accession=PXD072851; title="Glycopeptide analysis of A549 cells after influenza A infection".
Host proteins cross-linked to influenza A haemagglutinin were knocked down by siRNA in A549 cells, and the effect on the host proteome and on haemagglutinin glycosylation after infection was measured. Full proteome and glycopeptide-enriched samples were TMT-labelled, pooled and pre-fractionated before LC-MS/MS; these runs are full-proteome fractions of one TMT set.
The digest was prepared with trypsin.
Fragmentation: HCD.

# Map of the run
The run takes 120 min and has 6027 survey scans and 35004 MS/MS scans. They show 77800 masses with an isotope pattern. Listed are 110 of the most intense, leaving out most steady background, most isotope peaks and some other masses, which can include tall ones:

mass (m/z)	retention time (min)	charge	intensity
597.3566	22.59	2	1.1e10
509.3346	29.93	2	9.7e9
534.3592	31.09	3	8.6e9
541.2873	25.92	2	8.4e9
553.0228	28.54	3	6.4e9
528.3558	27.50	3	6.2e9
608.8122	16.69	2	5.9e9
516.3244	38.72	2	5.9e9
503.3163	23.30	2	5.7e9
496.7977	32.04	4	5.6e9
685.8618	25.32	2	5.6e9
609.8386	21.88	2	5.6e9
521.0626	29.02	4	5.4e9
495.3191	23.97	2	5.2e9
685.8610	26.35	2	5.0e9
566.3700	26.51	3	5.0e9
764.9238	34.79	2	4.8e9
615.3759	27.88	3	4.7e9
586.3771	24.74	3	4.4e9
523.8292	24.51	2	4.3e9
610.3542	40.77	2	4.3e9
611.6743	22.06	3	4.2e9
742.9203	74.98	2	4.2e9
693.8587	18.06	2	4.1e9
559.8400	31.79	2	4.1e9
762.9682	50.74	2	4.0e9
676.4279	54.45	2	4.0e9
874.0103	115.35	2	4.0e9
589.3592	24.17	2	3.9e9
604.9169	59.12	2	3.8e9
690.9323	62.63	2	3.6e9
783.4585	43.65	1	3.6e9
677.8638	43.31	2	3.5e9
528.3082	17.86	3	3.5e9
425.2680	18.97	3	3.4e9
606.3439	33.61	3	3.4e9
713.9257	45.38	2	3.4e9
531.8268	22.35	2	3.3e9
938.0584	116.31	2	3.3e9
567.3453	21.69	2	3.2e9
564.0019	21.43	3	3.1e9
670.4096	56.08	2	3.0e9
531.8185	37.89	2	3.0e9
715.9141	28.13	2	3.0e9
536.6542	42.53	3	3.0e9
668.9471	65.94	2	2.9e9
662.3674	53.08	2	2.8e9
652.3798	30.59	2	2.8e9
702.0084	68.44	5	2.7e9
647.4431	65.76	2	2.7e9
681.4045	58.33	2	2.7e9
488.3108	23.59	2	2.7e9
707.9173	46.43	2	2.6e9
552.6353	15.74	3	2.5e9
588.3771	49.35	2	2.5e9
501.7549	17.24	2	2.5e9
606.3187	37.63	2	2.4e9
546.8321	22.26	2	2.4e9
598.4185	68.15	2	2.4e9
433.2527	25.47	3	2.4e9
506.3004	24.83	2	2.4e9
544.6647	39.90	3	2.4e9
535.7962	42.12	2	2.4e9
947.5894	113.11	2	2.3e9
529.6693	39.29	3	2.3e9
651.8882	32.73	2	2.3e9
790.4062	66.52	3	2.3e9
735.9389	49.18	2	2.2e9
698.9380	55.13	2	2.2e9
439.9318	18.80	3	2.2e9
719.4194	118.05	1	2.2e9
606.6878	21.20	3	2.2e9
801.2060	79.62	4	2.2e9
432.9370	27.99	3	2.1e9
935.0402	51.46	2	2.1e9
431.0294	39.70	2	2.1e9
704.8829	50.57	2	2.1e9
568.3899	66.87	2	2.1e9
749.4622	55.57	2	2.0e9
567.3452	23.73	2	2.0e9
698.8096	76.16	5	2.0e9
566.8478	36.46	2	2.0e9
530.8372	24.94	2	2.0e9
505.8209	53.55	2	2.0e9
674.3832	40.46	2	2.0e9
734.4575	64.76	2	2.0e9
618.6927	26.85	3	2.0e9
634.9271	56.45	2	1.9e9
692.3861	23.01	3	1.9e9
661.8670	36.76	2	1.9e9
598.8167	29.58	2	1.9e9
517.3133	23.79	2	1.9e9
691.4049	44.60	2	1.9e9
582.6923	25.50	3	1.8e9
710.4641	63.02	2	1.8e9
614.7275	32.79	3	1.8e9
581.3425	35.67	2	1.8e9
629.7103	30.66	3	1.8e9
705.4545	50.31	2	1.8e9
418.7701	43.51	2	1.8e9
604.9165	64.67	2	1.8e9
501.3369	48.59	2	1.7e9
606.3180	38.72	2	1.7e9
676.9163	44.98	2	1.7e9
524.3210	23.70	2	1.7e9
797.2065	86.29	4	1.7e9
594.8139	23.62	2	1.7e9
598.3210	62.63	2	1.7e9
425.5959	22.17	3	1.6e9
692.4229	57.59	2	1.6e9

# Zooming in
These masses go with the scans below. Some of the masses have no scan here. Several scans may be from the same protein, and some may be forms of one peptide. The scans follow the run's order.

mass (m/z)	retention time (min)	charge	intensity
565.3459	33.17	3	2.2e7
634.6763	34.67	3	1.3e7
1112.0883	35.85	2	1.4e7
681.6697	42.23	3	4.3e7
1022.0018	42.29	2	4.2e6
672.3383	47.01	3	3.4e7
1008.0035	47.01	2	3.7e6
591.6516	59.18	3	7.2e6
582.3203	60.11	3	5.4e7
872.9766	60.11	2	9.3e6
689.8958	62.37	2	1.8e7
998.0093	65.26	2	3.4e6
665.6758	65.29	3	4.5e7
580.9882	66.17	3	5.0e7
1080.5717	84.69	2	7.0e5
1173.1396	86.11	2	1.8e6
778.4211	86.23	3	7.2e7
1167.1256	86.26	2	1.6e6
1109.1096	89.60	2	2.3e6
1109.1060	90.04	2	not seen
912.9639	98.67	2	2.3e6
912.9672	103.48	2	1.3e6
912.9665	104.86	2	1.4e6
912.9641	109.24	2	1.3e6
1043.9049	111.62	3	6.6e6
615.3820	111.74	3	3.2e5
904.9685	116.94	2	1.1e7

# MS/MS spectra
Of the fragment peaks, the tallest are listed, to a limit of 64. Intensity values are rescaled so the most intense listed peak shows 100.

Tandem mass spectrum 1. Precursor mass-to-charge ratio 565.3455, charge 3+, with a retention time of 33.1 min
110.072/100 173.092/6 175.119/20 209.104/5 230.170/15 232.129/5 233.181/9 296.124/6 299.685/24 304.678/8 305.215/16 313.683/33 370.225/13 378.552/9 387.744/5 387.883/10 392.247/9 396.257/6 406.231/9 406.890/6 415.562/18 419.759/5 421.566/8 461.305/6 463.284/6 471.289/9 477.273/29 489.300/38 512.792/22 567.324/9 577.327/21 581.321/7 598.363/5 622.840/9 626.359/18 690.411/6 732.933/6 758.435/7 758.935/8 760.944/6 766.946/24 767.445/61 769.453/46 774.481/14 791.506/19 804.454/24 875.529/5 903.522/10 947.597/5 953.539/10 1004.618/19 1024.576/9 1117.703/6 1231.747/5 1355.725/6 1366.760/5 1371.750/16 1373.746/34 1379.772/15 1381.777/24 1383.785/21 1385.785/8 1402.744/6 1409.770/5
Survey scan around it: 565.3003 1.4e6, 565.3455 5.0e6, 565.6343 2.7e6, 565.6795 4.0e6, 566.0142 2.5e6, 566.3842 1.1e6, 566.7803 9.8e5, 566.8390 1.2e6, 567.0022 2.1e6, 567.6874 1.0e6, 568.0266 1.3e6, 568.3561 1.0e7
Peak identities: 175.119: y1 +R; 791.506: y4 +PSK[TMTpro]; 396.257: y4++; 947.597: y6 +GV; 1004.618: y7 +G; 1117.703: y8 +L; 1231.747: y9 +N; 392.247: b1 +[TMTpro]-S; 463.284: b2 +A; 577.327: b3 +N; 690.411: b4 +L; 804.454: b6 +GG; 903.522: b7 +V; 774.481: y4-NH3; 387.744: y4-NH3++; 875.529: a7; 305.215: intact tag
What it could be:
- [TMTpro]-SANLGGVPSK[TMTpro]R 99%
Source protein: Thioredoxin reductase-like selenoprotein T (SELENOT, P62341)

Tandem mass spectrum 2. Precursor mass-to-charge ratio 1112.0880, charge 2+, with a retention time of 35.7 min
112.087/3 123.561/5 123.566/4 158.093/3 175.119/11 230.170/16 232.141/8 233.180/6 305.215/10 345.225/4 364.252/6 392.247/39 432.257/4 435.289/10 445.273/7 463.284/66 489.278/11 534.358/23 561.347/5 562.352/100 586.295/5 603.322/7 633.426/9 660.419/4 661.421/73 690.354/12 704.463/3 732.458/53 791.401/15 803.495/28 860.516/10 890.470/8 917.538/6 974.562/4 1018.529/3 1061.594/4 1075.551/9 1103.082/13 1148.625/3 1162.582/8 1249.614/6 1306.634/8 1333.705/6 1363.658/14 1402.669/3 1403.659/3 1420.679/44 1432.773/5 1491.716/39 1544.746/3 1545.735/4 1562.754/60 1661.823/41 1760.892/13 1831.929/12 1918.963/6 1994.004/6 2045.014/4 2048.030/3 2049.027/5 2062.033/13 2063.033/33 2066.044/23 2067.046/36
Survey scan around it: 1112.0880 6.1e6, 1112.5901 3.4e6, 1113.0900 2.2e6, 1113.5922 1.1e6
Peak identities: 175.119: y1 +R; 232.141: y2 +G; 345.225: y3 +I; 432.257: y4 +S; 489.278: y5 +G; 603.322: y6 +N; 690.354: y7 +S; 791.401: y8 +T; 890.470: y9 +V; 1018.529: y10 +Q; 1075.551: y11 +G; 1162.582: y12 +S; 1249.614: y13 +S; 1306.634: y14 +G; 1363.658: y15 +G; 1420.679: y16 +G; 1491.716: y17 +A; 1562.754: y18 +A; 1661.823: y19 +V; 1760.892: y20 +V; 1831.929: y21 +A; 392.247: b1 +[TMTpro]-S; 463.284: b2 +A; 562.352: b3 +V; 661.421: b4 +V; 732.458: b5 +A; 803.495: b6 +A; 860.516: b7 +G; 917.538: b8 +G; 974.562: b9 +G; 1061.594: b10 +S; 1148.625: b11 +S; 1333.705: b13 +GQ; 1432.773: b14 +V; 158.093: y1-NH3; 586.295: y6-NH3; 1402.669: y16-H2O; 1403.659: y16-NH3; 1544.746: y18-H2O; 1545.735: y18-NH3; 445.273: b2-H2O; 364.252: a1; 435.289: a2; 534.358: a3; 633.426: a4; 704.463: a5; 1103.082: prec-H2O++; 112.087: immonium R-NH3; 305.215: intact tag
What it could be:
- [TMTpro]-SAVVAAGGGSSGQVTSNGSIGR 99%
Source protein: Putative lipid scramblase CLPTM1 (CLPTM1, O96005)

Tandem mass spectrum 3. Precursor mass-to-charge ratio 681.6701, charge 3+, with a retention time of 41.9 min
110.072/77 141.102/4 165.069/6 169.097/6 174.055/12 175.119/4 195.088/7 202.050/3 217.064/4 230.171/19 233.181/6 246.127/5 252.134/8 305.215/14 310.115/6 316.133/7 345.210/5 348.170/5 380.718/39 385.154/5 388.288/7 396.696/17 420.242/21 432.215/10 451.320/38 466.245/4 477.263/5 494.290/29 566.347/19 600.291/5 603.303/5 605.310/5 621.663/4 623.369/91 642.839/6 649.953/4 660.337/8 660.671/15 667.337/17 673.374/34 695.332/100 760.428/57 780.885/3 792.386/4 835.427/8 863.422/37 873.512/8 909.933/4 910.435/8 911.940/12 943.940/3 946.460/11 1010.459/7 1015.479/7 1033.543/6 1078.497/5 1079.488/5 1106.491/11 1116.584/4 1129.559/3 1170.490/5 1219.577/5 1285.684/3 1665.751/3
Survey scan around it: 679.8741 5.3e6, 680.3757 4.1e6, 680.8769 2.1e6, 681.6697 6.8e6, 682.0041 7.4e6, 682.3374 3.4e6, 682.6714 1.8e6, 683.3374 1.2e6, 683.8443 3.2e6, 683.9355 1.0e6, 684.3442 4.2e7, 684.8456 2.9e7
Peak identities: 451.320: y1 +K[TMTpro]; 566.347: y2 +D; 623.369: y3 +G; 760.428: y4 +H; 380.718: y4++; 873.512: y5 +I; 1033.543: y6 +C[Carbamidomethyl]; 420.242: b1 +[TMTpro]-D; 477.263: b2 +G; 695.332: b3 +W[Dioxidation]; 792.386: b4 +P; 863.422: b5 +A; 1010.459: b6 +M[Oxidation]; 1170.490: b7 +C[Carbamidomethyl]; 1116.584: y7-CH4SO; 946.460: b6-CH4SO; 1106.491: b7-CH4SO; 1219.577: b8-CH4SO; 667.337: a3; 835.427: a5; 660.337: prec-CH4SO+++; 141.102: internal-PA-CO; 169.097: internal-PA; 195.088: internal-HG; 310.115: internal-HGD; 316.133: internal-PAM[Oxidation]; 110.072: immonium H; 305.215: intact tag; 660.671: prec-CH4SO+++ 13C
What it could be:
- [TMTpro]-DGW[Dioxidation]PAM[Oxidation]C[Carbamidomethyl]IHGDK[TMTpro] 90%
Source protein: Probable ATP-dependent RNA helicase DDX17 (DDX17, Q92841)

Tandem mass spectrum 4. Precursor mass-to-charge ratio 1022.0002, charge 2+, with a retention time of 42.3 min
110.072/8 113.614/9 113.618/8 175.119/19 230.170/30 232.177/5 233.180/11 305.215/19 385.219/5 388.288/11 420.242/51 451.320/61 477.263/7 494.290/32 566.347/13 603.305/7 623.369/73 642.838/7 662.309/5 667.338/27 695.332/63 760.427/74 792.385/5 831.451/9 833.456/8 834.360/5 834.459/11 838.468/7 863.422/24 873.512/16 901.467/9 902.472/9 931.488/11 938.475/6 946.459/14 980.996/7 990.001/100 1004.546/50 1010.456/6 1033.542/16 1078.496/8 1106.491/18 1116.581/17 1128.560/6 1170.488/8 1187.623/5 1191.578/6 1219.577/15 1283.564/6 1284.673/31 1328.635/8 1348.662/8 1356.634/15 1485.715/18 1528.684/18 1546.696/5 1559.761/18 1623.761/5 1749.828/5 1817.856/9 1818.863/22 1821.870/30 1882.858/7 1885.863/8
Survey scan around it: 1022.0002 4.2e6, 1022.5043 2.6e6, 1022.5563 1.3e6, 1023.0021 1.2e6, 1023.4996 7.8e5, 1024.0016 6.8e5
Same neutral mass as scan 3, in a different charge state and at about the same time. Recurring here: that scan's b6, b7, y1, y2, y3, y4, y5 and y6.
Peak identities: 451.320: y1 +K[TMTpro]; 566.347: y2 +D; 623.369: y3 +G; 760.427: y4 +H; 873.512: y5 +I; 1033.542: y6 +C[Carbamidomethyl]; 1348.662: y9 +PAM[Oxidation]; 1623.761: y11 +GW[Dioxidation]; 420.242: b1 +[TMTpro]-D; 477.263: b2 +G; 695.332: b3 +W[Dioxidation]; 792.385: b4 +P; 863.422: b5 +A; 1010.456: b6 +M[Oxidation]; 1170.488: b7 +C[Carbamidomethyl]; 1283.564: b8 +I; 1116.581: y7-CH4SO; 1187.623: y8-CH4SO; 1284.673: y9-CH4SO; 1559.761: y11-CH4SO; 946.459: b6-CH4SO; 1106.491: b7-CH4SO; 1219.577: b8-CH4SO; 1356.634: b9-CH4SO; 1528.684: b11-CH4SO; 667.338: a3; 990.001: prec-CH4SO++; 110.072: immonium H; 305.215: intact tag
What it could be:
- [TMTpro]-DGW[Dioxidation]PAM[Oxidation]C[Carbamidomethyl]IHGDK[TMTpro] 90%
Source protein: Probable ATP-dependent RNA helicase DDX17 (DDX17, Q92841)

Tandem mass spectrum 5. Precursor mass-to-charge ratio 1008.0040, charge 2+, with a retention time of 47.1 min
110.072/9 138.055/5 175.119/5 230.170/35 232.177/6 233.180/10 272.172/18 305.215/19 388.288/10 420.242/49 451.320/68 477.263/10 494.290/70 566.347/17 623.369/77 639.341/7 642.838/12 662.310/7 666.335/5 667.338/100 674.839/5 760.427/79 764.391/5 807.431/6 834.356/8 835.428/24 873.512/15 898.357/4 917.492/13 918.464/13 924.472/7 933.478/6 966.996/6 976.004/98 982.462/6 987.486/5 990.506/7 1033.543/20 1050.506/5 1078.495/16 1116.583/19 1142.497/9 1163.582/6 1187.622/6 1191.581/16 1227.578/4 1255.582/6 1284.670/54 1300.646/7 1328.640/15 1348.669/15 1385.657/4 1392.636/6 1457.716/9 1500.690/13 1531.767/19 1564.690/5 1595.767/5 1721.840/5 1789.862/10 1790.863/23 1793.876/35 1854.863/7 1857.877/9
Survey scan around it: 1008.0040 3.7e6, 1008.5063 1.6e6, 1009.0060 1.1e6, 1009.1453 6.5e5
Relative to scan 4, this peptide measures about 27.99 Da lighter. Recurring here: that scan's b2, y1, y2, y3, y4, y5, y6 and y9. Moved by the same mass: that scan's b3 to 667.338, b4 to 764.391, b5 to 835.428, b6 to 982.462, b7 to 1142.497.
Peak identities: 451.320: y1 +K[TMTpro]; 566.347: y2 +D; 623.369: y3 +G; 760.427: y4 +H; 873.512: y5 +I; 1033.543: y6 +C[Carbamidomethyl]; 1348.669: y9 +PAM[Oxidation]; 674.839: y9++; 1595.767: y11 +GW[Trp->Kynurenin]; 420.242: b1 +[TMTpro]-D; 477.263: b2 +G; 667.338: b3 +W[Trp->Kynurenin]; 764.391: b4 +P; 835.428: b5 +A; 982.462: b6 +M[Oxidation]; 1142.497: b7 +C[Carbamidomethyl]; 1255.582: b8 +I; 1392.636: b9 +H; 1564.690: b11 +GD; 1116.583: y7-CH4SO; 1187.622: y8-CH4SO; 1284.670: y9-CH4SO; 642.838: y9-CH4SO++; 1531.767: y11-CH4SO; 918.464: b6-CH4SO; 1078.495: b7-CH4SO; 1191.581: b8-CH4SO; 1328.640: b9-CH4SO; 1385.657: b10-CH4SO; 1500.690: b11-CH4SO; 639.341: a3; 807.431: a5; 1227.578: a8; 976.004: prec-CH4SO++; 110.072: immonium H; 305.215: intact tag
What it could be:
- [TMTpro]-DGW[Trp->Kynurenin]PAM[Oxidation]C[Carbamidomethyl]IHGDK[TMTpro] 90%
Source protein: Probable ATP-dependent RNA helicase DDX17 (DDX17, Q92841)

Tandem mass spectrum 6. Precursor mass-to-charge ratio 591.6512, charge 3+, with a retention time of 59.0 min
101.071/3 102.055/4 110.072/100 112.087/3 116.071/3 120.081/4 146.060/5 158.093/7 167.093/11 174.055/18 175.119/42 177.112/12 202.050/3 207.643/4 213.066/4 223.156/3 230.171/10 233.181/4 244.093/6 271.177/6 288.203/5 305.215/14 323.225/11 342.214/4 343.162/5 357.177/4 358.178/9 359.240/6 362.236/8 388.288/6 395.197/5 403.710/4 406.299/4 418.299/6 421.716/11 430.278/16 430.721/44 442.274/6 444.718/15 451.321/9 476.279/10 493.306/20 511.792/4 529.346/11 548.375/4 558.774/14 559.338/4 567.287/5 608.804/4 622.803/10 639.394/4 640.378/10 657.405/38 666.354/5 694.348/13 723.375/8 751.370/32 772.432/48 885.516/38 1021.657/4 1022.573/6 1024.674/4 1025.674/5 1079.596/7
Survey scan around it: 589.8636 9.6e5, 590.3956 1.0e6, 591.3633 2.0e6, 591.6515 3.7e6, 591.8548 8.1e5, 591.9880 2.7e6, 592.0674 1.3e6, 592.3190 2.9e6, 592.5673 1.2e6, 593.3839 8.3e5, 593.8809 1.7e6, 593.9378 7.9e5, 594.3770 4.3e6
Peak identities: 175.119: y1 +R; 288.203: y2 +L; 359.240: y3 +A; 430.278: y4 +A; 529.346: y5 +V; 657.405: y6 +Q; 772.432: y7 +D; 885.516: y8 +L; 1022.573: y9 +H; 511.792: y9++; 1079.596: y10 +G; 362.236: b1 +[TMTpro]-G; 476.279: b2 +N; 694.348: b3 +W[Dioxidation]; 751.370: b4 +G; 444.718: b5++ +H; 558.774: b7++ +LD; 622.803: b8++ +Q; 158.093: y1-NH3; 271.177: y2-NH3; 342.214: y3-NH3; 640.378: y6-NH3; 666.354: a3; 723.375: a4; 244.093: internal-DQ; 343.162: internal-DQV; 357.177: internal-LDQ; 101.071: immonium Q; 110.072: immonium H; 112.087: immonium R-NH3; 305.215: intact tag
What it could be:
- [TMTpro]-GNW[Dioxidation]GHLDQVAALR 90%
Source protein: Liver carboxylesterase 1 (CES1, P23141)

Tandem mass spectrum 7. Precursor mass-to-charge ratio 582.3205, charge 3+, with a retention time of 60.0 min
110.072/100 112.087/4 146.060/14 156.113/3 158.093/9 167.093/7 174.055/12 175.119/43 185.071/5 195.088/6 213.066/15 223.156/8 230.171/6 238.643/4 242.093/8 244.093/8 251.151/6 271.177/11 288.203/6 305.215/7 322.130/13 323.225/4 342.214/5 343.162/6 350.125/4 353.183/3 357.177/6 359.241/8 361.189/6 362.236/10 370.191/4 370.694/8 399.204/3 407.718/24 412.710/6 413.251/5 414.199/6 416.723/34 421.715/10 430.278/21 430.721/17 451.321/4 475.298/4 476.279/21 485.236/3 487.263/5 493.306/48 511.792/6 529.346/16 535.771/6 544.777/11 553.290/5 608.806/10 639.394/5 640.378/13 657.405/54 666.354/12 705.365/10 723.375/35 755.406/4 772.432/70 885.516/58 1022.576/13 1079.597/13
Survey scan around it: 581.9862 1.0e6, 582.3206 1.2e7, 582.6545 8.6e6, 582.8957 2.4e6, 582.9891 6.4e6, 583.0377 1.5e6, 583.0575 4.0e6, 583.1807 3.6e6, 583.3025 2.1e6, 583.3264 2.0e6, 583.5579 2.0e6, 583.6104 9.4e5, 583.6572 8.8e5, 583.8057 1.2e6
Compared with scan 6, the neutral mass is about 27.99 Da lighter. Shared peaks include scan 6's y4, y5, y6, y7, y8, y9, y9++ and y10. Moved by the same mass, divided by the ion's charge: that scan's b3 to 666.354, b4 to 723.375, b5++ to 430.721, b7++ to 544.777, b8++ to 608.806.
Peak identities: 175.119: y1 +R; 288.203: y2 +L; 359.241: y3 +A; 430.278: y4 +A; 529.346: y5 +V; 657.405: y6 +Q; 772.432: y7 +D; 885.516: y8 +L; 1022.576: y9 +H; 511.792: y9++; 1079.597: y10 +G; 362.236: b1 +[TMTpro]-G; 476.279: b2 +N; 666.354: b3 +W[Trp->Kynurenin]; 723.375: b4 +G; 430.721: b5++ +H; 487.263: b6++ +L; 544.777: b7++ +D; 608.806: b8++ +Q; 158.093: y1-NH3; 271.177: y2-NH3; 342.214: y3-NH3; 413.251: y4-NH3; 640.378: y6-NH3; 755.406: y7-NH3; 705.365: b4-H2O; 421.715: b5-H2O++; 535.771: b7-H2O++; 167.093: internal-GH-CO; 195.088: internal-GH; 223.156: internal-HL-CO; 244.093: internal-DQ; 251.151: internal-HL; 343.162: internal-DQV; 357.177: internal-LDQ; 414.199: internal-DQVA; 110.072: immonium H; 112.087: immonium R-NH3; 305.215: intact tag
What it could be:
- [TMTpro]-GNW[Trp->Kynurenin]GHLDQVAALR 90%
Source protein: Liver carboxylesterase 1 (CES1, P23141)

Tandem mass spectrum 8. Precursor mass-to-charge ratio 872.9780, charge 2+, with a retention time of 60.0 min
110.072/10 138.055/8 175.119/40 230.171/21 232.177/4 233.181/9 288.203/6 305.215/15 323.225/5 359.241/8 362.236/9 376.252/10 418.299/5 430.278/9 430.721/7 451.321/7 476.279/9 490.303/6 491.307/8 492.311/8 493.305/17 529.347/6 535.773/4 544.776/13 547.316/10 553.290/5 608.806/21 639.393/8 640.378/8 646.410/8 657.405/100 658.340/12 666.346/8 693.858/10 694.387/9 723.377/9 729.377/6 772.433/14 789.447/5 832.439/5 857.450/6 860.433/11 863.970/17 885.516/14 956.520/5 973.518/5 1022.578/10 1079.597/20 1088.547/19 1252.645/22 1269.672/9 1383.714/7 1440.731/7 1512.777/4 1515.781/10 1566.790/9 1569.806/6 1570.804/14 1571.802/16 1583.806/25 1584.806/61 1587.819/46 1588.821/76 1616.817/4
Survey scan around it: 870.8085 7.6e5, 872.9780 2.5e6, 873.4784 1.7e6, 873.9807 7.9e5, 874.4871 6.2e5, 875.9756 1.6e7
The same neutral mass as scan 7, in a different charge state and at about the same time. Shared peaks include that scan's y3, y4, y5, y6, y7, y8, y9 and y10.
Peak identities: 175.119: y1 +R; 288.203: y2 +L; 359.241: y3 +A; 430.278: y4 +A; 529.347: y5 +V; 657.405: y6 +Q; 772.433: y7 +D; 885.516: y8 +L; 1022.578: y9 +H; 1079.597: y10 +G; 1269.672: y11 +W[Trp->Kynurenin]; 1383.714: y12 +N; 362.236: b1 +[TMTpro]-G; 476.279: b2 +N; 723.377: b4 +W[Trp->Kynurenin]G; 860.433: b5 +H; 973.518: b6 +L; 1088.547: b7 +D; 544.776: b7++; 608.806: b8++ +Q; 658.340: b9++ +V; 693.858: b10++ +A; 729.377: b11++ +A; 640.378: y6-NH3; 1252.645: y11-NH3; 535.773: b7-H2O++; 1440.731: b11-NH3; 832.439: a5; 863.970: prec-H2O++; 110.072: immonium H; 305.215: intact tag
What it could be:
- [TMTpro]-GNW[Trp->Kynurenin]GHLDQVAALR 90%
Source protein: Liver carboxylesterase 1 (CES1, P23141)

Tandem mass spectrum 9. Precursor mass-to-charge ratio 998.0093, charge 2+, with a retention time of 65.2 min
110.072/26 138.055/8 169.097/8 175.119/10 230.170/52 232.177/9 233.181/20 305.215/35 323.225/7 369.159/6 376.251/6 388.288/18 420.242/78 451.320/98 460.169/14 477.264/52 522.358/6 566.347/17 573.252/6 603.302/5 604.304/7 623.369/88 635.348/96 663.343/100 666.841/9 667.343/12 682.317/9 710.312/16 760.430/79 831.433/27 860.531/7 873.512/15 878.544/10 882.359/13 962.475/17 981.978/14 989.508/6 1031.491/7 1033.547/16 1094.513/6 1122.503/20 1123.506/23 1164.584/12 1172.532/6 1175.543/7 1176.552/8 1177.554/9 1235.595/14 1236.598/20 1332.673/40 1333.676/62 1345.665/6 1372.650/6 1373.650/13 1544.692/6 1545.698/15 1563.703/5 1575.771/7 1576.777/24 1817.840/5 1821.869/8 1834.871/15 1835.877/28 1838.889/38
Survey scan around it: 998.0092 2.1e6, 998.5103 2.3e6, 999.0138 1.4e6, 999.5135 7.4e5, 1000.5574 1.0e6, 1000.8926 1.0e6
Against scan 5, this peptide measures about 19.99 Da lighter. Shared peaks include that scan's b1, b2, y1, y2, y3, y4, y5 and y6. Moved by the same mass: scan 5's b6 to 962.475, b7 to 1122.503, b8 to 1235.595, b9 to 1372.650, b11 to 1544.692.
Peak identities: 451.320: y1 +K[TMTpro]; 566.347: y2 +D; 623.369: y3 +G; 760.430: y4 +H; 873.512: y5 +I; 1033.547: y6 +C[Carbamidomethyl]; 1164.584: y7 +M; 1332.673: y9 +PA; 666.841: y9++; 1575.771: y11 +GW; 420.242: b1 +[TMTpro]-D; 477.264: b2 +G; 663.343: b3 +W; 831.433: b5 +PA; 962.475: b6 +M; 1122.503: b7 +C[Carbamidomethyl]; 1235.595: b8 +I; 1372.650: b9 +H; 1544.692: b11 +GD; 635.348: a3; 1094.513: a7; 169.097: internal-PA; 460.169: internal-PAMC[Carbamidomethyl]; 573.252: internal-PAMC[Carbamidomethyl]I; 710.312: internal-PAMC[Carbamidomethyl]IH; 110.072: immonium H; 305.215: intact tag; 667.343: y9++ 13C; 1123.506: b7 13C; 1236.598: b8 13C; 1333.676: y9 13C
What it could be:
- [TMTpro]-DGWPAMC[Carbamidomethyl]IHGDK[TMTpro] 99%
Source protein: Probable ATP-dependent RNA helicase DDX17 (DDX17, Q92841)

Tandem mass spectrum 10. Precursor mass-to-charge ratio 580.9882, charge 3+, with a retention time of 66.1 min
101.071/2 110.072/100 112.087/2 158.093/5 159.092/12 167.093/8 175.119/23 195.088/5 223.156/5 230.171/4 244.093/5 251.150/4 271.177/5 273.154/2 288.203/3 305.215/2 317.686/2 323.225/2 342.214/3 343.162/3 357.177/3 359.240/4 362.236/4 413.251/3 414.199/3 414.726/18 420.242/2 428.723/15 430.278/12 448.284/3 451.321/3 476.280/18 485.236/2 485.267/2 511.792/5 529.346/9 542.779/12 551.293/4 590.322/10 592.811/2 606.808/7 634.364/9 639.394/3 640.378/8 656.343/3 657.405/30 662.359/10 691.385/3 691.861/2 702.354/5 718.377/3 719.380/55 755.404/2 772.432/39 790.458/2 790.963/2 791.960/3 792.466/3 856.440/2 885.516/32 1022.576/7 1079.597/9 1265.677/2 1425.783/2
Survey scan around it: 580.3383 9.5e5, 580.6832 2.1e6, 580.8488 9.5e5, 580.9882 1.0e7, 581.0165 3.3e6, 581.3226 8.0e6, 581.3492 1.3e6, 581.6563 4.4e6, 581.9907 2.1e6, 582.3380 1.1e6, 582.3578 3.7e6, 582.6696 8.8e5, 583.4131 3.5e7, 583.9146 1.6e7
Compared with scan 7, the neutral mass is about 4.00 Da lighter. Shared peaks include that scan's y4, y5, y6, y7, y8, y9, y9++ and y10. Shifted by that mass, divided by the ion's charge: scan 7's b3 to 662.359, b4 to 719.380, b5++ to 428.723, b6++ to 485.267, b7++ to 542.779.
Peak identities: 175.119: y1 +R; 288.203: y2 +L; 359.240: y3 +A; 430.278: y4 +A; 529.346: y5 +V; 657.405: y6 +Q; 772.432: y7 +D; 885.516: y8 +L; 1022.576: y9 +H; 511.792: y9++; 1079.597: y10 +G; 1265.677: y11 +W; 362.236: b1 +[TMTpro]-G; 476.280: b2 +N; 662.359: b3 +W; 719.380: b4 +G; 856.440: b5 +H; 428.723: b5++; 485.267: b6++ +L; 542.779: b7++ +D; 606.808: b8++ +Q; 656.343: b9++ +V; 691.861: b10++ +A; 158.093: y1-NH3; 271.177: y2-NH3; 342.214: y3-NH3; 413.251: y4-NH3; 640.378: y6-NH3; 755.404: y7-NH3; 702.354: b4-NH3; 718.377: b11-H2O++; 448.284: a2; 634.364: a3; 691.385: a4; 167.093: internal-GH-CO; 195.088: internal-GH; 223.156: internal-HL-CO; 244.093: internal-DQ; 251.150: internal-HL; 343.162: internal-DQV; 357.177: internal-LDQ; 414.199: internal-DQVA; 101.071: immonium Q; 110.072: immonium H; 112.087: immonium R-NH3; 159.092: immonium W; 305.215: intact tag
What it could be:
- [TMTpro]-GNWGHLDQVAALR 99%
Source protein: Liver carboxylesterase 1 (CES1, P23141)

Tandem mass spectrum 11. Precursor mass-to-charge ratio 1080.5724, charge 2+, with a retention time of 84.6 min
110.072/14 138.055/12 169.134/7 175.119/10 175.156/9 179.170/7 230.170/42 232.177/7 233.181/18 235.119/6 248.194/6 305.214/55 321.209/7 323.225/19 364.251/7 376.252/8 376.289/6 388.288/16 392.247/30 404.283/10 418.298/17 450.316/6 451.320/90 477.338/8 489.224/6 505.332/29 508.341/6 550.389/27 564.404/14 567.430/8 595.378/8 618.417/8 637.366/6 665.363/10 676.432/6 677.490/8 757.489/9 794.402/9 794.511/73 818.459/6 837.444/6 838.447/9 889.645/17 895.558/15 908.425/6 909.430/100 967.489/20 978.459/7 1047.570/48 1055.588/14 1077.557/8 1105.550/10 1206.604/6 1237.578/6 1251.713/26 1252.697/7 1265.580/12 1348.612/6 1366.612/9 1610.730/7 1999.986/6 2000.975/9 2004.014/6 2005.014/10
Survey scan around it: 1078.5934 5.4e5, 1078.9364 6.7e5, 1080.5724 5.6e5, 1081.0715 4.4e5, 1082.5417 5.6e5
Peak identities: 451.320: y1 +K[TMTpro]; 550.389: y2 +V; 794.511: y4 +PF; 895.558: y5 +T; 1055.588: y6 +C[Carbamidomethyl]; 1251.713: y8 +PV; 392.247: b1 +[TMTpro]-S; 505.332: b2 +L; 665.363: b3 +C[Carbamidomethyl]; 794.402: b4 +E; 909.430: b5 +D; 1105.550: b7 +PV; 1265.580: b8 +C[Carbamidomethyl]; 1348.612: b9-H2O; 364.251: a1; 477.338: a2; 637.366: a3; 1077.557: a7; 305.214: intact tag
What it could be:
- [TMTpro]-SLC[Carbamidomethyl]EDPVC[Carbamidomethyl]TPFVK[TMTpro] 99%
Source protein: Carbohydrate sulfotransferase 3 (CHST3, Q7LGC8)

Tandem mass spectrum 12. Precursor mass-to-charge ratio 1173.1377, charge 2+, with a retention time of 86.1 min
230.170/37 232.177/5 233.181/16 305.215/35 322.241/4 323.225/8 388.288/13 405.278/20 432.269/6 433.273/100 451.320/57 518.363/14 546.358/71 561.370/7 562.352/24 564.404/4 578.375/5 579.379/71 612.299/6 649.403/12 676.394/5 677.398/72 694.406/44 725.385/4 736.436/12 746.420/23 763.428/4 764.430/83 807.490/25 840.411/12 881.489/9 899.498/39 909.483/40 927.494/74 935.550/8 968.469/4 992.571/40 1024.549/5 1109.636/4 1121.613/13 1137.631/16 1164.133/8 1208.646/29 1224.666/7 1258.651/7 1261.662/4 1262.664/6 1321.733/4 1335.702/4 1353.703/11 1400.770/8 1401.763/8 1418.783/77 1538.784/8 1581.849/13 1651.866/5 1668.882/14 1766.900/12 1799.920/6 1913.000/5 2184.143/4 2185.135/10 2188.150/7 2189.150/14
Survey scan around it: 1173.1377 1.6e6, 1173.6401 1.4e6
Peak identities: 451.320: y1 +K[TMTpro]; 579.379: y2 +Q; 694.406: y3 +D; 807.490: y4 +L; 935.550: y5 +Q; 992.571: y6 +G; 1121.613: y7 +E; 1208.646: y8 +S; 1321.733: y9 +L; 1418.783: y10 +P; 1581.849: y11 +Y; 1668.882: y12 +S; 1799.920: y13 +M; 1913.000: y14 +L; 433.273: b1 +[TMTpro]-Q; 546.358: b2 +L; 677.398: b3 +M; 764.430: b4 +S; 927.494: b5 +Y; 1024.549: b6 +P; 1137.631: b7 +L; 1224.666: b8 +S; 1353.703: b9 +E; 1538.784: b11 +GQ; 1651.866: b12 +L; 1766.900: b13 +D; 561.370: y2-H2O; 562.352: y2-NH3; 676.394: y3-H2O; 1400.770: y10-H2O; 1401.763: y10-NH3; 746.420: b4-H2O; 909.483: b5-H2O; 1335.702: b9-H2O; 405.278: a1; 518.363: a2; 649.403: a3; 736.436: a4; 899.498: a5; 1109.636: a7; 1164.133: prec-H2O++; 612.299: internal-PLSEGQ; 305.215: intact tag
What it could be:
- [TMTpro]-QLMSYPLSEGQLDQK[TMTpro] 99%
Source protein: Liver carboxylesterase 1 (CES1, P23141)

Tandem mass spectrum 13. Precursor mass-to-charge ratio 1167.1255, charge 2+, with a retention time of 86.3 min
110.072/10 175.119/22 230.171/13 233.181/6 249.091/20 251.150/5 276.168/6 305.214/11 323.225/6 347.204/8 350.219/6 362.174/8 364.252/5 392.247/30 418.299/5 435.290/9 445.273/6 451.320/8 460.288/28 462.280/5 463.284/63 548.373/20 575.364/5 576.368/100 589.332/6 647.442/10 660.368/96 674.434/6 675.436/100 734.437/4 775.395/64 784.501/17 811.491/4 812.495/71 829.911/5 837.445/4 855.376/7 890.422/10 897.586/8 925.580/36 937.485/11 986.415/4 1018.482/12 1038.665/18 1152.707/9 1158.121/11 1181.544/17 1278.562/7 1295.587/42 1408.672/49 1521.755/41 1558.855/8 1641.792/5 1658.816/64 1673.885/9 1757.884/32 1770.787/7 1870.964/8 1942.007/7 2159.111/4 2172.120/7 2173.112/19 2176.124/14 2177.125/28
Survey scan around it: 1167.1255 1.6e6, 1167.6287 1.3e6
Peak identities: 175.119: y1 +R; 276.168: y2 +T; 347.204: y3 +A; 460.288: y4 +L; 589.332: y5 +E; 660.368: y6 +A; 775.395: y7 +D; 890.422: y8 +D; 1018.482: y9 +Q; 1181.544: y10 +Y; 1295.587: y11 +N; 1408.672: y12 +I; 1521.755: y13 +L; 1658.816: y14 +H; 829.911: y14++; 1757.884: y15 +V; 1870.964: y16 +I; 1942.007: y17 +A; 392.247: b1 +[TMTpro]-S; 463.284: b2 +A; 576.368: b3 +I; 675.436: b4 +V; 812.495: b5 +H; 925.580: b6 +L; 1038.665: b7 +I; 1152.707: b8 +N; 1558.855: b11 +YQD; 1673.885: b12 +D; 837.445: b12++; 937.485: b14++ +AE; 1278.562: y11-NH3; 1641.792: y14-NH3; 445.273: b2-H2O; 364.252: a1; 435.290: a2; 548.373: a3; 647.442: a4; 784.501: a5; 897.586: a6; 1158.121: prec-H2O++; 251.150: internal-HL; 350.219: internal-IVH; 110.072: immonium H; 305.214: intact tag
What it could be:
- [TMTpro]-SAIVHLINYQDDAELATR 99%
Source protein: Junction plakoglobin (JUP, P14923)

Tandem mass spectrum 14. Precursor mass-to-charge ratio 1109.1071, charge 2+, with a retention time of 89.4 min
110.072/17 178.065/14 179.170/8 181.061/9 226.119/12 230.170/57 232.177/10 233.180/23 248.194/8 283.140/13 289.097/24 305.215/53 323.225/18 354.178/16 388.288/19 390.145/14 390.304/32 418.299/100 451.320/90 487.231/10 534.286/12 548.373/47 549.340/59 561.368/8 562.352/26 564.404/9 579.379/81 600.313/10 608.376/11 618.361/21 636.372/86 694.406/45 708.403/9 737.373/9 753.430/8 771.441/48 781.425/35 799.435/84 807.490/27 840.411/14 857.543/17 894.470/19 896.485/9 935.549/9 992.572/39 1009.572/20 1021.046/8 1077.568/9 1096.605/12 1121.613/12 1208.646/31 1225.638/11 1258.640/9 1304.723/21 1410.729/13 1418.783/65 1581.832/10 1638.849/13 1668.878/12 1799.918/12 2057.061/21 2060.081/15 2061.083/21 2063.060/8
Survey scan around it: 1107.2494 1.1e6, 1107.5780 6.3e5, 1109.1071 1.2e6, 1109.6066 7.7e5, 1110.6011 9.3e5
Relative to scan 12, this peptide measures about 128.06 Da lighter. Recurring here: that scan's y5, y6, y7, y8, y10, y11, y12 and y13. Moved by the same mass: scan 12's b2 to 418.299 (b1 here), b3 to 549.340 (b2 here), b4 to 636.372 (b3 here), b5 to 799.435 (b4 here), b6 to 896.485 (b5 here).
Peak identities: 451.320: y1 +K[TMTpro]; 579.379: y2 +Q; 694.406: y3 +D; 807.490: y4 +L; 935.549: y5 +Q; 992.572: y6 +G; 1121.613: y7 +E; 1208.646: y8 +S; 1418.783: y10 +PL; 1581.832: y11 +Y; 1668.878: y12 +S; 1799.918: y13 +M; 418.299: b1 +[TMTpro]-L; 549.340: b2 +M; 636.372: b3 +S; 799.435: b4 +Y; 896.485: b5 +P; 1009.572: b6 +L; 1096.605: b7 +S; 1225.638: b8 +E; 1410.729: b10 +GQ; 1638.849: b12 +LD; 561.368: y2-H2O; 562.352: y2-NH3; 618.361: b3-H2O; 781.425: b4-H2O; 390.304: a1; 608.376: a3; 771.441: a4; 305.215: intact tag
What it could be:
- [TMTpro]-LMSYPLSEGQLDQK[TMTpro] 99%
Source protein: Liver carboxylesterase 1 (CES1, P23141)

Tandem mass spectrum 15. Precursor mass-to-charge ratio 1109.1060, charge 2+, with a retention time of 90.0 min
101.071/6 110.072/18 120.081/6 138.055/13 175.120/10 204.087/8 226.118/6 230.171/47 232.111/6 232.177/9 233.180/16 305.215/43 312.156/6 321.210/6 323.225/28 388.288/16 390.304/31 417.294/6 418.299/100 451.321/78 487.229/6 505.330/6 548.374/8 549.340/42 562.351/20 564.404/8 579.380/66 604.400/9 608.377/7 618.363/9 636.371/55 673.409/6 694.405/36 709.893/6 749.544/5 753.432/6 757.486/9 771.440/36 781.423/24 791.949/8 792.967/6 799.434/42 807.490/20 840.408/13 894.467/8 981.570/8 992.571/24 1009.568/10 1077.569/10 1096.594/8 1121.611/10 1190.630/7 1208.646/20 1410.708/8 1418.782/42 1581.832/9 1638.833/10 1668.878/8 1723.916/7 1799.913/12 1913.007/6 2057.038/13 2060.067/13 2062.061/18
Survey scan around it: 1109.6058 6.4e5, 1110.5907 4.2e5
The same precursor as scan 14. The peaks in common include scan 14's y4, y6, y7, y8, y10, y11, y12 and y13.
Peak identities: 451.321: y1 +K[TMTpro]; 579.380: y2 +Q; 694.405: y3 +D; 807.490: y4 +L; 992.571: y6 +GQ; 1121.611: y7 +E; 1208.646: y8 +S; 1418.782: y10 +PL; 709.893: y10++; 1581.832: y11 +Y; 1668.878: y12 +S; 1799.913: y13 +M; 418.299: b1 +[TMTpro]-L; 549.340: b2 +M; 636.371: b3 +S; 799.434: b4 +Y; 1009.568: b6 +PL; 1096.594: b7 +S; 1638.833: b12; 562.351: y2-NH3; 1190.630: y8-H2O; 618.363: b3-H2O; 781.423: b4-H2O; 390.304: a1; 608.377: a3; 771.440: a4; 981.570: a6; 101.071: immonium Q; 305.215: intact tag
What it could be:
- [TMTpro]-LMSYPLSEGQLDQK[TMTpro] 99%
Source protein: Liver carboxylesterase 1 (CES1, P23141)

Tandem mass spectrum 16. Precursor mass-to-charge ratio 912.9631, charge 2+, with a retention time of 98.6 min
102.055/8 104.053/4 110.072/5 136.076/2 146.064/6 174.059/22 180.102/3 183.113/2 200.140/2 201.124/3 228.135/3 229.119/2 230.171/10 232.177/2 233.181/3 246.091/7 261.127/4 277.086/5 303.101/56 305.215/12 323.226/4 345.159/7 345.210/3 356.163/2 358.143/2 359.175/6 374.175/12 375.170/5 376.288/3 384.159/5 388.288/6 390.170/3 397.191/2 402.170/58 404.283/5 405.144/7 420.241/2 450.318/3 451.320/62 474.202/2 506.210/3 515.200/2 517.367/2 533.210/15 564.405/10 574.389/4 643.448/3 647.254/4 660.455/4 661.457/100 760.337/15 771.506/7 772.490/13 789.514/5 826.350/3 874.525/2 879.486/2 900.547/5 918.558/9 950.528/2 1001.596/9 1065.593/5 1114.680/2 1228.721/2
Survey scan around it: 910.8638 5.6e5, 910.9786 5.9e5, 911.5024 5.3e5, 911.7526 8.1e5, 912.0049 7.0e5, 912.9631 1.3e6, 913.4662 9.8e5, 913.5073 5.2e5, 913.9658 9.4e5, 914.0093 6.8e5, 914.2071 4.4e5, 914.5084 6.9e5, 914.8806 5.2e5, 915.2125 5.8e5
Peak identities: 451.320: y1 +K[TMTpro]; 564.405: y2 +I; 661.457: y3 +P; 789.514: y4 +Q; 918.558: y5 +E; 1065.593: y6 +M[Oxidation]; 174.059: b1 +[Acetyl]-M; 303.101: b2 +E; 402.170: b3 +V; 533.210: b4 +M; 647.254: b5 +N; 760.337: b6 +L; 643.448: y3-H2O; 771.506: y4-H2O; 772.490: y4-NH3; 900.547: y5-H2O; 1001.596: y6-CH4SO; 1114.680: y7-CH4SO; 1228.721: y8-CH4SO; 384.159: b3-H2O; 515.200: b4-H2O; 146.064: a1; 374.175: a3; 200.140: internal-NL-CO; 201.124: internal-EV-CO; 228.135: internal-NL; 229.119: internal-EV; 246.091: internal-MN; 261.127: internal-LM[Oxidation]; 277.086: internal-M[Oxidation]E; 345.159: internal-VMN; 359.175: internal-MNL; 375.170: internal-NLM[Oxidation]; 390.170: internal-LM[Oxidation]E; 405.144: internal-M[Oxidation]EQ; 474.202: internal-EVMN; 506.210: internal-MNLM[Oxidation]; 102.055: immonium E; 104.053: immonium M; 305.215: intact tag
What it could be:
- [Acetyl]-MEVMNLM[Oxidation]EQPIK[TMTpro] 99%
Source protein: Junction plakoglobin (JUP, P14923)

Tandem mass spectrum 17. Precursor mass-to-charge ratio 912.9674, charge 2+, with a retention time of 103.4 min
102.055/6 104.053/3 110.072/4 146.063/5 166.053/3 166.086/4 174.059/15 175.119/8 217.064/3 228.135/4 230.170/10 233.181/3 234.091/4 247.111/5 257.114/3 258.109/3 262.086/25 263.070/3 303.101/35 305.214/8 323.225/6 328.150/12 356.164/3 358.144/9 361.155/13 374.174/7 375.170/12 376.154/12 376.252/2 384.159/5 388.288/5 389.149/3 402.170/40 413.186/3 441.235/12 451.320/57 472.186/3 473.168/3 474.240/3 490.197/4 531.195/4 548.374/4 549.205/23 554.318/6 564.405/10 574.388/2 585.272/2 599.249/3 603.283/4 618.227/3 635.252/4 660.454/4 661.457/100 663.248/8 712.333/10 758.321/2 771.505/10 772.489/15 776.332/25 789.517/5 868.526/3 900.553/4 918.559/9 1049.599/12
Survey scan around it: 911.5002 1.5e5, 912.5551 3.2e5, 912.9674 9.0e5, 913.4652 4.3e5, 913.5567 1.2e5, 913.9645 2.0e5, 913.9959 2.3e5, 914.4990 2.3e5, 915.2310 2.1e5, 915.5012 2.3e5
Same precursor as scan 16, but 5 min later. A modification may sit on another residue here, which would move the fragments between the two sites. The peaks in common include that scan's b1, b2, b3, y1, y2, y3, y4 and y5.
Peak identities: 451.320: y1 +K[TMTpro]; 564.405: y2 +I; 661.457: y3 +P; 789.517: y4 +Q; 918.559: y5 +E; 1049.599: y6 +M; 174.059: b1 +[Acetyl]-M; 303.101: b2 +E; 402.170: b3 +V; 549.205: b4 +M[Oxidation]; 663.248: b5 +N; 776.332: b6 +L; 771.505: y4-H2O; 772.489: y4-NH3; 900.553: y5-H2O; 384.159: b3-H2O; 531.195: b4-H2O; 599.249: b5-CH4SO; 712.333: b6-CH4SO; 758.321: b6-H2O; 146.063: a1; 374.174: a3; 635.252: a5; 228.135: internal-NL; 234.091: internal-M[Oxidation]N-CO; 247.111: internal-VM[Oxidation]; 258.109: internal-EQ; 262.086: internal-M[Oxidation]N; 358.144: internal-EVM[Oxidation]-H2O; 361.155: internal-VM[Oxidation]N; 375.170: internal-M[Oxidation]NL; 376.154: internal-EVM[Oxidation]; 389.149: internal-MEQ; 474.240: internal-VM[Oxidation]NL; 490.197: internal-EVM[Oxidation]N; 102.055: immonium E; 104.053: immonium M; 305.214: intact tag
What it could be:
- [Acetyl]-MEVM[Oxidation]NLMEQPIK[TMTpro] 99%
Source protein: Junction plakoglobin (JUP, P14923)

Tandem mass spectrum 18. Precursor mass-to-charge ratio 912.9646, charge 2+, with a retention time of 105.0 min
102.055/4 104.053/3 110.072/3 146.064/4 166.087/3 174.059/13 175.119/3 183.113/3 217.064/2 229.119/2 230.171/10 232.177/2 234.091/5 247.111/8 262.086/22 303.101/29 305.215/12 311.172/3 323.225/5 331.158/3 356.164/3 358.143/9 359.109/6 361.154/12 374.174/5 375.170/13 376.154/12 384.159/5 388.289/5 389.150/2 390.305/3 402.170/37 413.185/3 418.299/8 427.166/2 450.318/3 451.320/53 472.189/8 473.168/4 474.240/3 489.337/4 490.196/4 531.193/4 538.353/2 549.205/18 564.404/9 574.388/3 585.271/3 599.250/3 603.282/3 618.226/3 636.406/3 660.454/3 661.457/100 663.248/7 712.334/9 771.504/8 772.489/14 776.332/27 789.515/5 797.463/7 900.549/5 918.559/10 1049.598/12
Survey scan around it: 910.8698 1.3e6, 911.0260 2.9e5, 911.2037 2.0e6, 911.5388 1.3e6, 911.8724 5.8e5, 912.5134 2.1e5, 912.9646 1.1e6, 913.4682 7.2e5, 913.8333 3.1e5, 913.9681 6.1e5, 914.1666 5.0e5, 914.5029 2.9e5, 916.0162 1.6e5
Same precursor as scan 16, but 6 min later. A modification may sit on another residue here, which would move the fragments between the two sites. Recurring here: scan 16's b1, b2, b3, y1, y2, y3, y4 and y5.
Peak identities: 451.320: y1 +K[TMTpro]; 564.404: y2 +I; 661.457: y3 +P; 789.515: y4 +Q; 918.559: y5 +E; 1049.598: y6 +M; 174.059: b1 +[Acetyl]-M; 303.101: b2 +E; 402.170: b3 +V; 549.205: b4 +M[Oxidation]; 663.248: b5 +N; 776.332: b6 +L; 771.504: y4-H2O; 772.489: y4-NH3; 900.549: y5-H2O; 384.159: b3-H2O; 531.193: b4-H2O; 599.250: b5-CH4SO; 712.334: b6-CH4SO; 146.064: a1; 374.174: a3; 229.119: internal-EV; 234.091: internal-M[Oxidation]N-CO; 247.111: internal-VM[Oxidation]; 262.086: internal-M[Oxidation]N; 358.143: internal-EVM[Oxidation]-H2O; 361.154: internal-VM[Oxidation]N; 375.170: internal-M[Oxidation]NL; 376.154: internal-EVM[Oxidation]; 389.150: internal-MEQ; 474.240: internal-VM[Oxidation]NL; 490.196: internal-EVM[Oxidation]N; 102.055: immonium E; 104.053: immonium M; 305.215: intact tag
What it could be:
- [Acetyl]-MEVM[Oxidation]NLMEQPIK[TMTpro] 99%
Source protein: Junction plakoglobin (JUP, P14923)

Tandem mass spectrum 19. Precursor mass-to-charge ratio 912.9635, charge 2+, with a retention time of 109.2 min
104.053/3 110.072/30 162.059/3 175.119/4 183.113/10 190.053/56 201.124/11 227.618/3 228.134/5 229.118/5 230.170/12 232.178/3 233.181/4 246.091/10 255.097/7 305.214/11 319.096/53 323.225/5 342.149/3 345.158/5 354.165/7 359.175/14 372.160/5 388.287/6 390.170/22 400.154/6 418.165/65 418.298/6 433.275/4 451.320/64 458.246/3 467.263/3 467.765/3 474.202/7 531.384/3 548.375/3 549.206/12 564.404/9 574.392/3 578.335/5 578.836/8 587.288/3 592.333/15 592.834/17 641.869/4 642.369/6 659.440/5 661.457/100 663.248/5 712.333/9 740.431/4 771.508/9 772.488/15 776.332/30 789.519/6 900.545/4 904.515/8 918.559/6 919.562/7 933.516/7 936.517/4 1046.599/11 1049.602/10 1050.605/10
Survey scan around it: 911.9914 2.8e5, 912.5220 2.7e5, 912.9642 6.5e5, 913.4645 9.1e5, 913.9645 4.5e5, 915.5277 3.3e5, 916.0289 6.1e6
Same precursor as scan 16, but 11 min later. A modification may sit on another residue here, which would move the fragments between the two sites. The peaks in common include that scan's y1, y2, y3, y4 and y5.
Peak identities: 451.320: y1 +K[TMTpro]; 564.404: y2 +I; 661.457: y3 +P; 789.519: y4 +Q; 918.559: y5 +E; 1049.602: y6 +M; 190.053: b1 +[Acetyl]-M[Oxidation]; 319.096: b2 +E; 418.165: b3 +V; 549.206: b4 +M; 663.248: b5 +N; 776.332: b6 +L; 771.508: y4-H2O; 772.488: y4-NH3; 900.545: y5-H2O; 255.097: b2-CH4SO; 354.165: b3-CH4SO; 400.154: b3-H2O; 712.333: b6-CH4SO; 162.059: a1; 390.170: a3; 201.124: internal-EV-CO; 228.134: internal-NL; 229.118: internal-EV; 246.091: internal-MN; 345.158: internal-VMN; 359.175: internal-MNL; 458.246: internal-VMNL; 474.202: internal-EVMN; 104.053: immonium M; 305.214: intact tag; 1050.605: y6 13C
What it could be:
- [Acetyl]-M[Oxidation]EVMNLMEQPIK[TMTpro] 99%
Source protein: Junction plakoglobin (JUP, P14923)

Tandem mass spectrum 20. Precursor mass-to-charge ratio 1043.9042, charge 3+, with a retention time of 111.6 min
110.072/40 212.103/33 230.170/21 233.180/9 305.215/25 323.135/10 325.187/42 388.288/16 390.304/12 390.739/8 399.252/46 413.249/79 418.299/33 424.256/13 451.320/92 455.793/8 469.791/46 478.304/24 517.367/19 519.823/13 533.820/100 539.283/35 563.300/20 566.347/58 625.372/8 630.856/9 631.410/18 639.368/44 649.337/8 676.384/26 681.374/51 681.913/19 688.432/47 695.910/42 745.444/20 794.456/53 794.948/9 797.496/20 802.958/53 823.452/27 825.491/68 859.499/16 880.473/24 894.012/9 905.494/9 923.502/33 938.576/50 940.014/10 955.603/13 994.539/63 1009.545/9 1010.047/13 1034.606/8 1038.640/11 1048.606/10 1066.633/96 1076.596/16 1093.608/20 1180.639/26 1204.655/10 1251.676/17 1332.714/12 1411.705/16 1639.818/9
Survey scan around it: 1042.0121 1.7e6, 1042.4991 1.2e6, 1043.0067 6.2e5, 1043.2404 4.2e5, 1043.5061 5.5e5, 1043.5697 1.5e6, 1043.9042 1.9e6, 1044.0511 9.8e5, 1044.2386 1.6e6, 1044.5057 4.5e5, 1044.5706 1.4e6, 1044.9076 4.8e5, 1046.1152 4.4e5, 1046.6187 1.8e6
Peak identities: 451.320: y1 +K[TMTpro]; 566.347: y2 +D; 681.374: y3 +D; 794.456: y4 +L; 923.502: y5 +E; 994.539: y6 +A; 1093.608: y7 +V; 1180.639: y8 +S; 1251.676: y9 +A; 1411.705: y10 +C[Carbamidomethyl]; 1639.818: y12 +DL; 418.299: b1 +[TMTpro]-I; 517.367: b2 +V; 631.410: b3 +N; 688.432: b4 +G; 825.491: b5 +H; 413.249: b5++; 938.576: b6 +L; 469.791: b6++; 1066.633: b7 +Q; 533.820: b7++; 639.368: b9++ +PN; 695.910: b10++ +L; 745.444: b11++ +V; 802.958: b12++ +D; 859.499: b13++ +L; 905.494: y5-H2O; 630.856: b9-NH3++; 1009.545: b16-H2O++; 390.304: a1; 797.496: a5; 1038.640: a7; 212.103: internal-PN; 325.187: internal-PNL; 424.256: internal-PNLV; 539.283: internal-PNLVD; 110.072: immonium H; 305.215: intact tag; 1010.047: b16-H2O++ 13C
What it could be:
- [TMTpro]-IVNGHLQPNLVDLC[Carbamidomethyl]ASVAELDDK[TMTpro] selected as M+1 99%
Source protein: Nuclear pore complex protein Nup93 (NUP93, Q8N1F7)

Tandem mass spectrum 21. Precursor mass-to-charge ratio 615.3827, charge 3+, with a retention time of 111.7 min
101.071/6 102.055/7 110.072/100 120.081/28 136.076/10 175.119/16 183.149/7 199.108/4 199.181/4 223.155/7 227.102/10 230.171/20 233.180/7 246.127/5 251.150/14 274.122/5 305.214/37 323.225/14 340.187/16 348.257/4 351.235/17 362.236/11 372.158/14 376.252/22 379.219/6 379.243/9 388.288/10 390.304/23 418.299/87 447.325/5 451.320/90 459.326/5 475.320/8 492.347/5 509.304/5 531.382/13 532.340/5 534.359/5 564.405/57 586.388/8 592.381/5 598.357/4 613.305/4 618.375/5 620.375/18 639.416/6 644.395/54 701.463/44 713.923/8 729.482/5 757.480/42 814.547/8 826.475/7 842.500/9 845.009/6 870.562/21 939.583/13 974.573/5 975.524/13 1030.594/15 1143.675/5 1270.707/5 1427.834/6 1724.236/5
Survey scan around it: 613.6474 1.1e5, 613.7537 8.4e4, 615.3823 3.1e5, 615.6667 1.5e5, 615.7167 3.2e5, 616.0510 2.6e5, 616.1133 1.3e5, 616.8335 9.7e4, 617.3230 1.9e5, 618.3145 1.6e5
Peak identities: 451.320: y1 +K[TMTpro]; 564.405: y2 +L; 701.463: y3 +H; 351.235: y3++; 814.547: y4 +I; 974.573: y5 +C[Carbamidomethyl]; 713.923: y9++; 418.299: b1 +[TMTpro]-L; 644.395: b3 +PE; 757.480: b4 +I; 870.562: b5 +L; 1030.594: b6 +C[Carbamidomethyl]; 1143.675: b7 +I; 390.304: a1; 729.482: a4; 199.108: internal-PE-CO; 223.155: internal-IH-CO; 227.102: internal-PE; 246.127: internal-LC[Carbamidomethyl]-CO; 251.150: internal-IH; 274.122: internal-LC[Carbamidomethyl]; 340.187: internal-PEI; 613.305: internal-PEILC[Carbamidomethyl]; 102.055: immonium E; 110.072: immonium H; 305.214: intact tag
What it could be:
- [TMTpro]-LPEILC[Carbamidomethyl]IHLK[TMTpro] 99%
Source protein: Ubiquitin carboxyl-terminal hydrolase 20 (USP20, Q9Y2K6)

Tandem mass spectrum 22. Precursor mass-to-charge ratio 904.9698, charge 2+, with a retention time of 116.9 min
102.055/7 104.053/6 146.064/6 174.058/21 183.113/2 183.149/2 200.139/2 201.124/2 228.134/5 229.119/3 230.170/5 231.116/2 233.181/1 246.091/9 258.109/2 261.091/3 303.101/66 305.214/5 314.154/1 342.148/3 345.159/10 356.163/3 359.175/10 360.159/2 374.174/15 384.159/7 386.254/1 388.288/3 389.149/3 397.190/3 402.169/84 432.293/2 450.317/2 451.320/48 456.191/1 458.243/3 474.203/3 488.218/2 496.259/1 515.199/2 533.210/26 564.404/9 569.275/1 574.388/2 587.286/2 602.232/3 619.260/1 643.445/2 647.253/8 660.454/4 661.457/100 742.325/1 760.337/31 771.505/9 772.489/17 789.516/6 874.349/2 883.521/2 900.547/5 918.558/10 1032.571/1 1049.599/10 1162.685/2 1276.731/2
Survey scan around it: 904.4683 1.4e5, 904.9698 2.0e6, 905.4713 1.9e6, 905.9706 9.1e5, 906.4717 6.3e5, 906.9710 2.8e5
Compared with scan 16, the neutral mass is about 15.99 Da lighter. The peaks in common include scan 16's b4, b5, b6, y1, y2, y3, y4 and y5. Shifted by that mass: that scan's y6 to 1049.599.
Peak identities: 451.320: y1 +K[TMTpro]; 564.404: y2 +I; 661.457: y3 +P; 789.516: y4 +Q; 918.558: y5 +E; 1049.599: y6 +M; 1162.685: y7 +L; 1276.731: y8 +N; 174.058: b1 +[Acetyl]-M; 303.101: b2 +E; 402.169: b3 +V; 533.210: b4 +M; 647.253: b5 +N; 760.337: b6 +L; 643.445: y3-H2O; 771.505: y4-H2O; 772.489: y4-NH3; 900.547: y5-H2O; 1032.571: y6-NH3; 384.159: b3-H2O; 515.199: b4-H2O; 742.325: b6-H2O; 874.349: b7-NH3; 146.064: a1; 374.174: a3; 619.260: a5; 200.139: internal-NL-CO; 201.124: internal-EV-CO; 228.134: internal-NL; 229.119: internal-EV; 231.116: internal-VM; 246.091: internal-MN; 258.109: internal-EQ; 261.091: internal-ME; 342.148: internal-EVM-H2O; 345.159: internal-VMN; 359.175: internal-MNL; 360.159: internal-EVM; 389.149: internal-MEQ; 458.243: internal-VMNL; 474.203: internal-EVMN; 488.218: internal-NLME; 102.055: immonium E; 104.053: immonium M; 305.214: intact tag
What it could be:
- [Acetyl]-MEVMNLMEQPIK[TMTpro] 99%
Source protein: Junction plakoglobin (JUP, P14923)

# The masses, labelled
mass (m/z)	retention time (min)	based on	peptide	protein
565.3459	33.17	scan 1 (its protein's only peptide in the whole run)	[TMTpro]-SANLGGVPSK[TMTpro]R	SELENOT (rests on one peptide)
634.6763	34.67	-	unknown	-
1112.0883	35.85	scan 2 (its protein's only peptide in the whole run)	[TMTpro]-SAVVAAGGGSSGQVTSNGSIGR	CLPTM1 (rests on one peptide)
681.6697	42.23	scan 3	[TMTpro]-DGW[Dioxidation]PAM[Oxidation]C[Carbamidomethyl]IHGDK[TMTpro]	DDX17
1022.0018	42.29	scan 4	[TMTpro]-DGW[Dioxidation]PAM[Oxidation]C[Carbamidomethyl]IHGDK[TMTpro]	DDX17
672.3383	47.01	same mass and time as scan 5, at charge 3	[TMTpro]-DGW[Trp->Kynurenin]PAM[Oxidation]C[Carbamidomethyl]IHGDK[TMTpro]	DDX17
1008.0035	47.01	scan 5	[TMTpro]-DGW[Trp->Kynurenin]PAM[Oxidation]C[Carbamidomethyl]IHGDK[TMTpro]	DDX17
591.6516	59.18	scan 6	[TMTpro]-GNW[Dioxidation]GHLDQVAALR	CES1
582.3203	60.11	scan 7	[TMTpro]-GNW[Trp->Kynurenin]GHLDQVAALR	CES1
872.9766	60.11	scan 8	[TMTpro]-GNW[Trp->Kynurenin]GHLDQVAALR	CES1
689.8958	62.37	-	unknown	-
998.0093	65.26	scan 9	[TMTpro]-DGWPAMC[Carbamidomethyl]IHGDK[TMTpro]	DDX17
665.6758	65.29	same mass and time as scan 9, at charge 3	[TMTpro]-DGWPAMC[Carbamidomethyl]IHGDK[TMTpro]	DDX17
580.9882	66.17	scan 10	[TMTpro]-GNWGHLDQVAALR	CES1
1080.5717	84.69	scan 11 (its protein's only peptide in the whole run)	[TMTpro]-SLC[Carbamidomethyl]EDPVC[Carbamidomethyl]TPFVK[TMTpro]	CHST3 (rests on one peptide)
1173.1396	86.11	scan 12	[TMTpro]-QLMSYPLSEGQLDQK[TMTpro]	CES1
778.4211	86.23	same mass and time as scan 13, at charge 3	[TMTpro]-SAIVHLINYQDDAELATR	JUP
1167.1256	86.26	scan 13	[TMTpro]-SAIVHLINYQDDAELATR	JUP
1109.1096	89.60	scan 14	[TMTpro]-LMSYPLSEGQLDQK[TMTpro]	CES1
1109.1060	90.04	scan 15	[TMTpro]-LMSYPLSEGQLDQK[TMTpro]	CES1
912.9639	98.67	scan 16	[Acetyl]-MEVMNLM[Oxidation]EQPIK[TMTpro]	JUP
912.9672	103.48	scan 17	[Acetyl]-MEVM[Oxidation]NLMEQPIK[TMTpro]	JUP
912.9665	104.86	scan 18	[Acetyl]-MEVM[Oxidation]NLMEQPIK[TMTpro]	JUP
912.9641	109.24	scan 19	[Acetyl]-M[Oxidation]EVMNLMEQPIK[TMTpro]	JUP
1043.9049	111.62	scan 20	[TMTpro]-IVNGHLQPNLVDLC[Carbamidomethyl]ASVAELDDK[TMTpro] selected as M+1	NUP93
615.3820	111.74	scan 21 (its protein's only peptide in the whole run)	[TMTpro]-LPEILC[Carbamidomethyl]IHLK[TMTpro]	USP20 (rests on one peptide)
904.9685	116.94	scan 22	[Acetyl]-MEVMNLMEQPIK[TMTpro]	JUP

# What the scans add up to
- Scans 6, 7, 8, 10, 12, 14 and 15: 3 peptides of Liver carboxylesterase 1 (CES1, P23141). These scans cover residues 187-199 and 362-376 of its 567 residues.
- Scans 13, 16, 17, 18, 19 and 22: 2 peptides of Junction plakoglobin (JUP, P14923). These scans cover residues 1-12 and 125-142 of its 745 residues.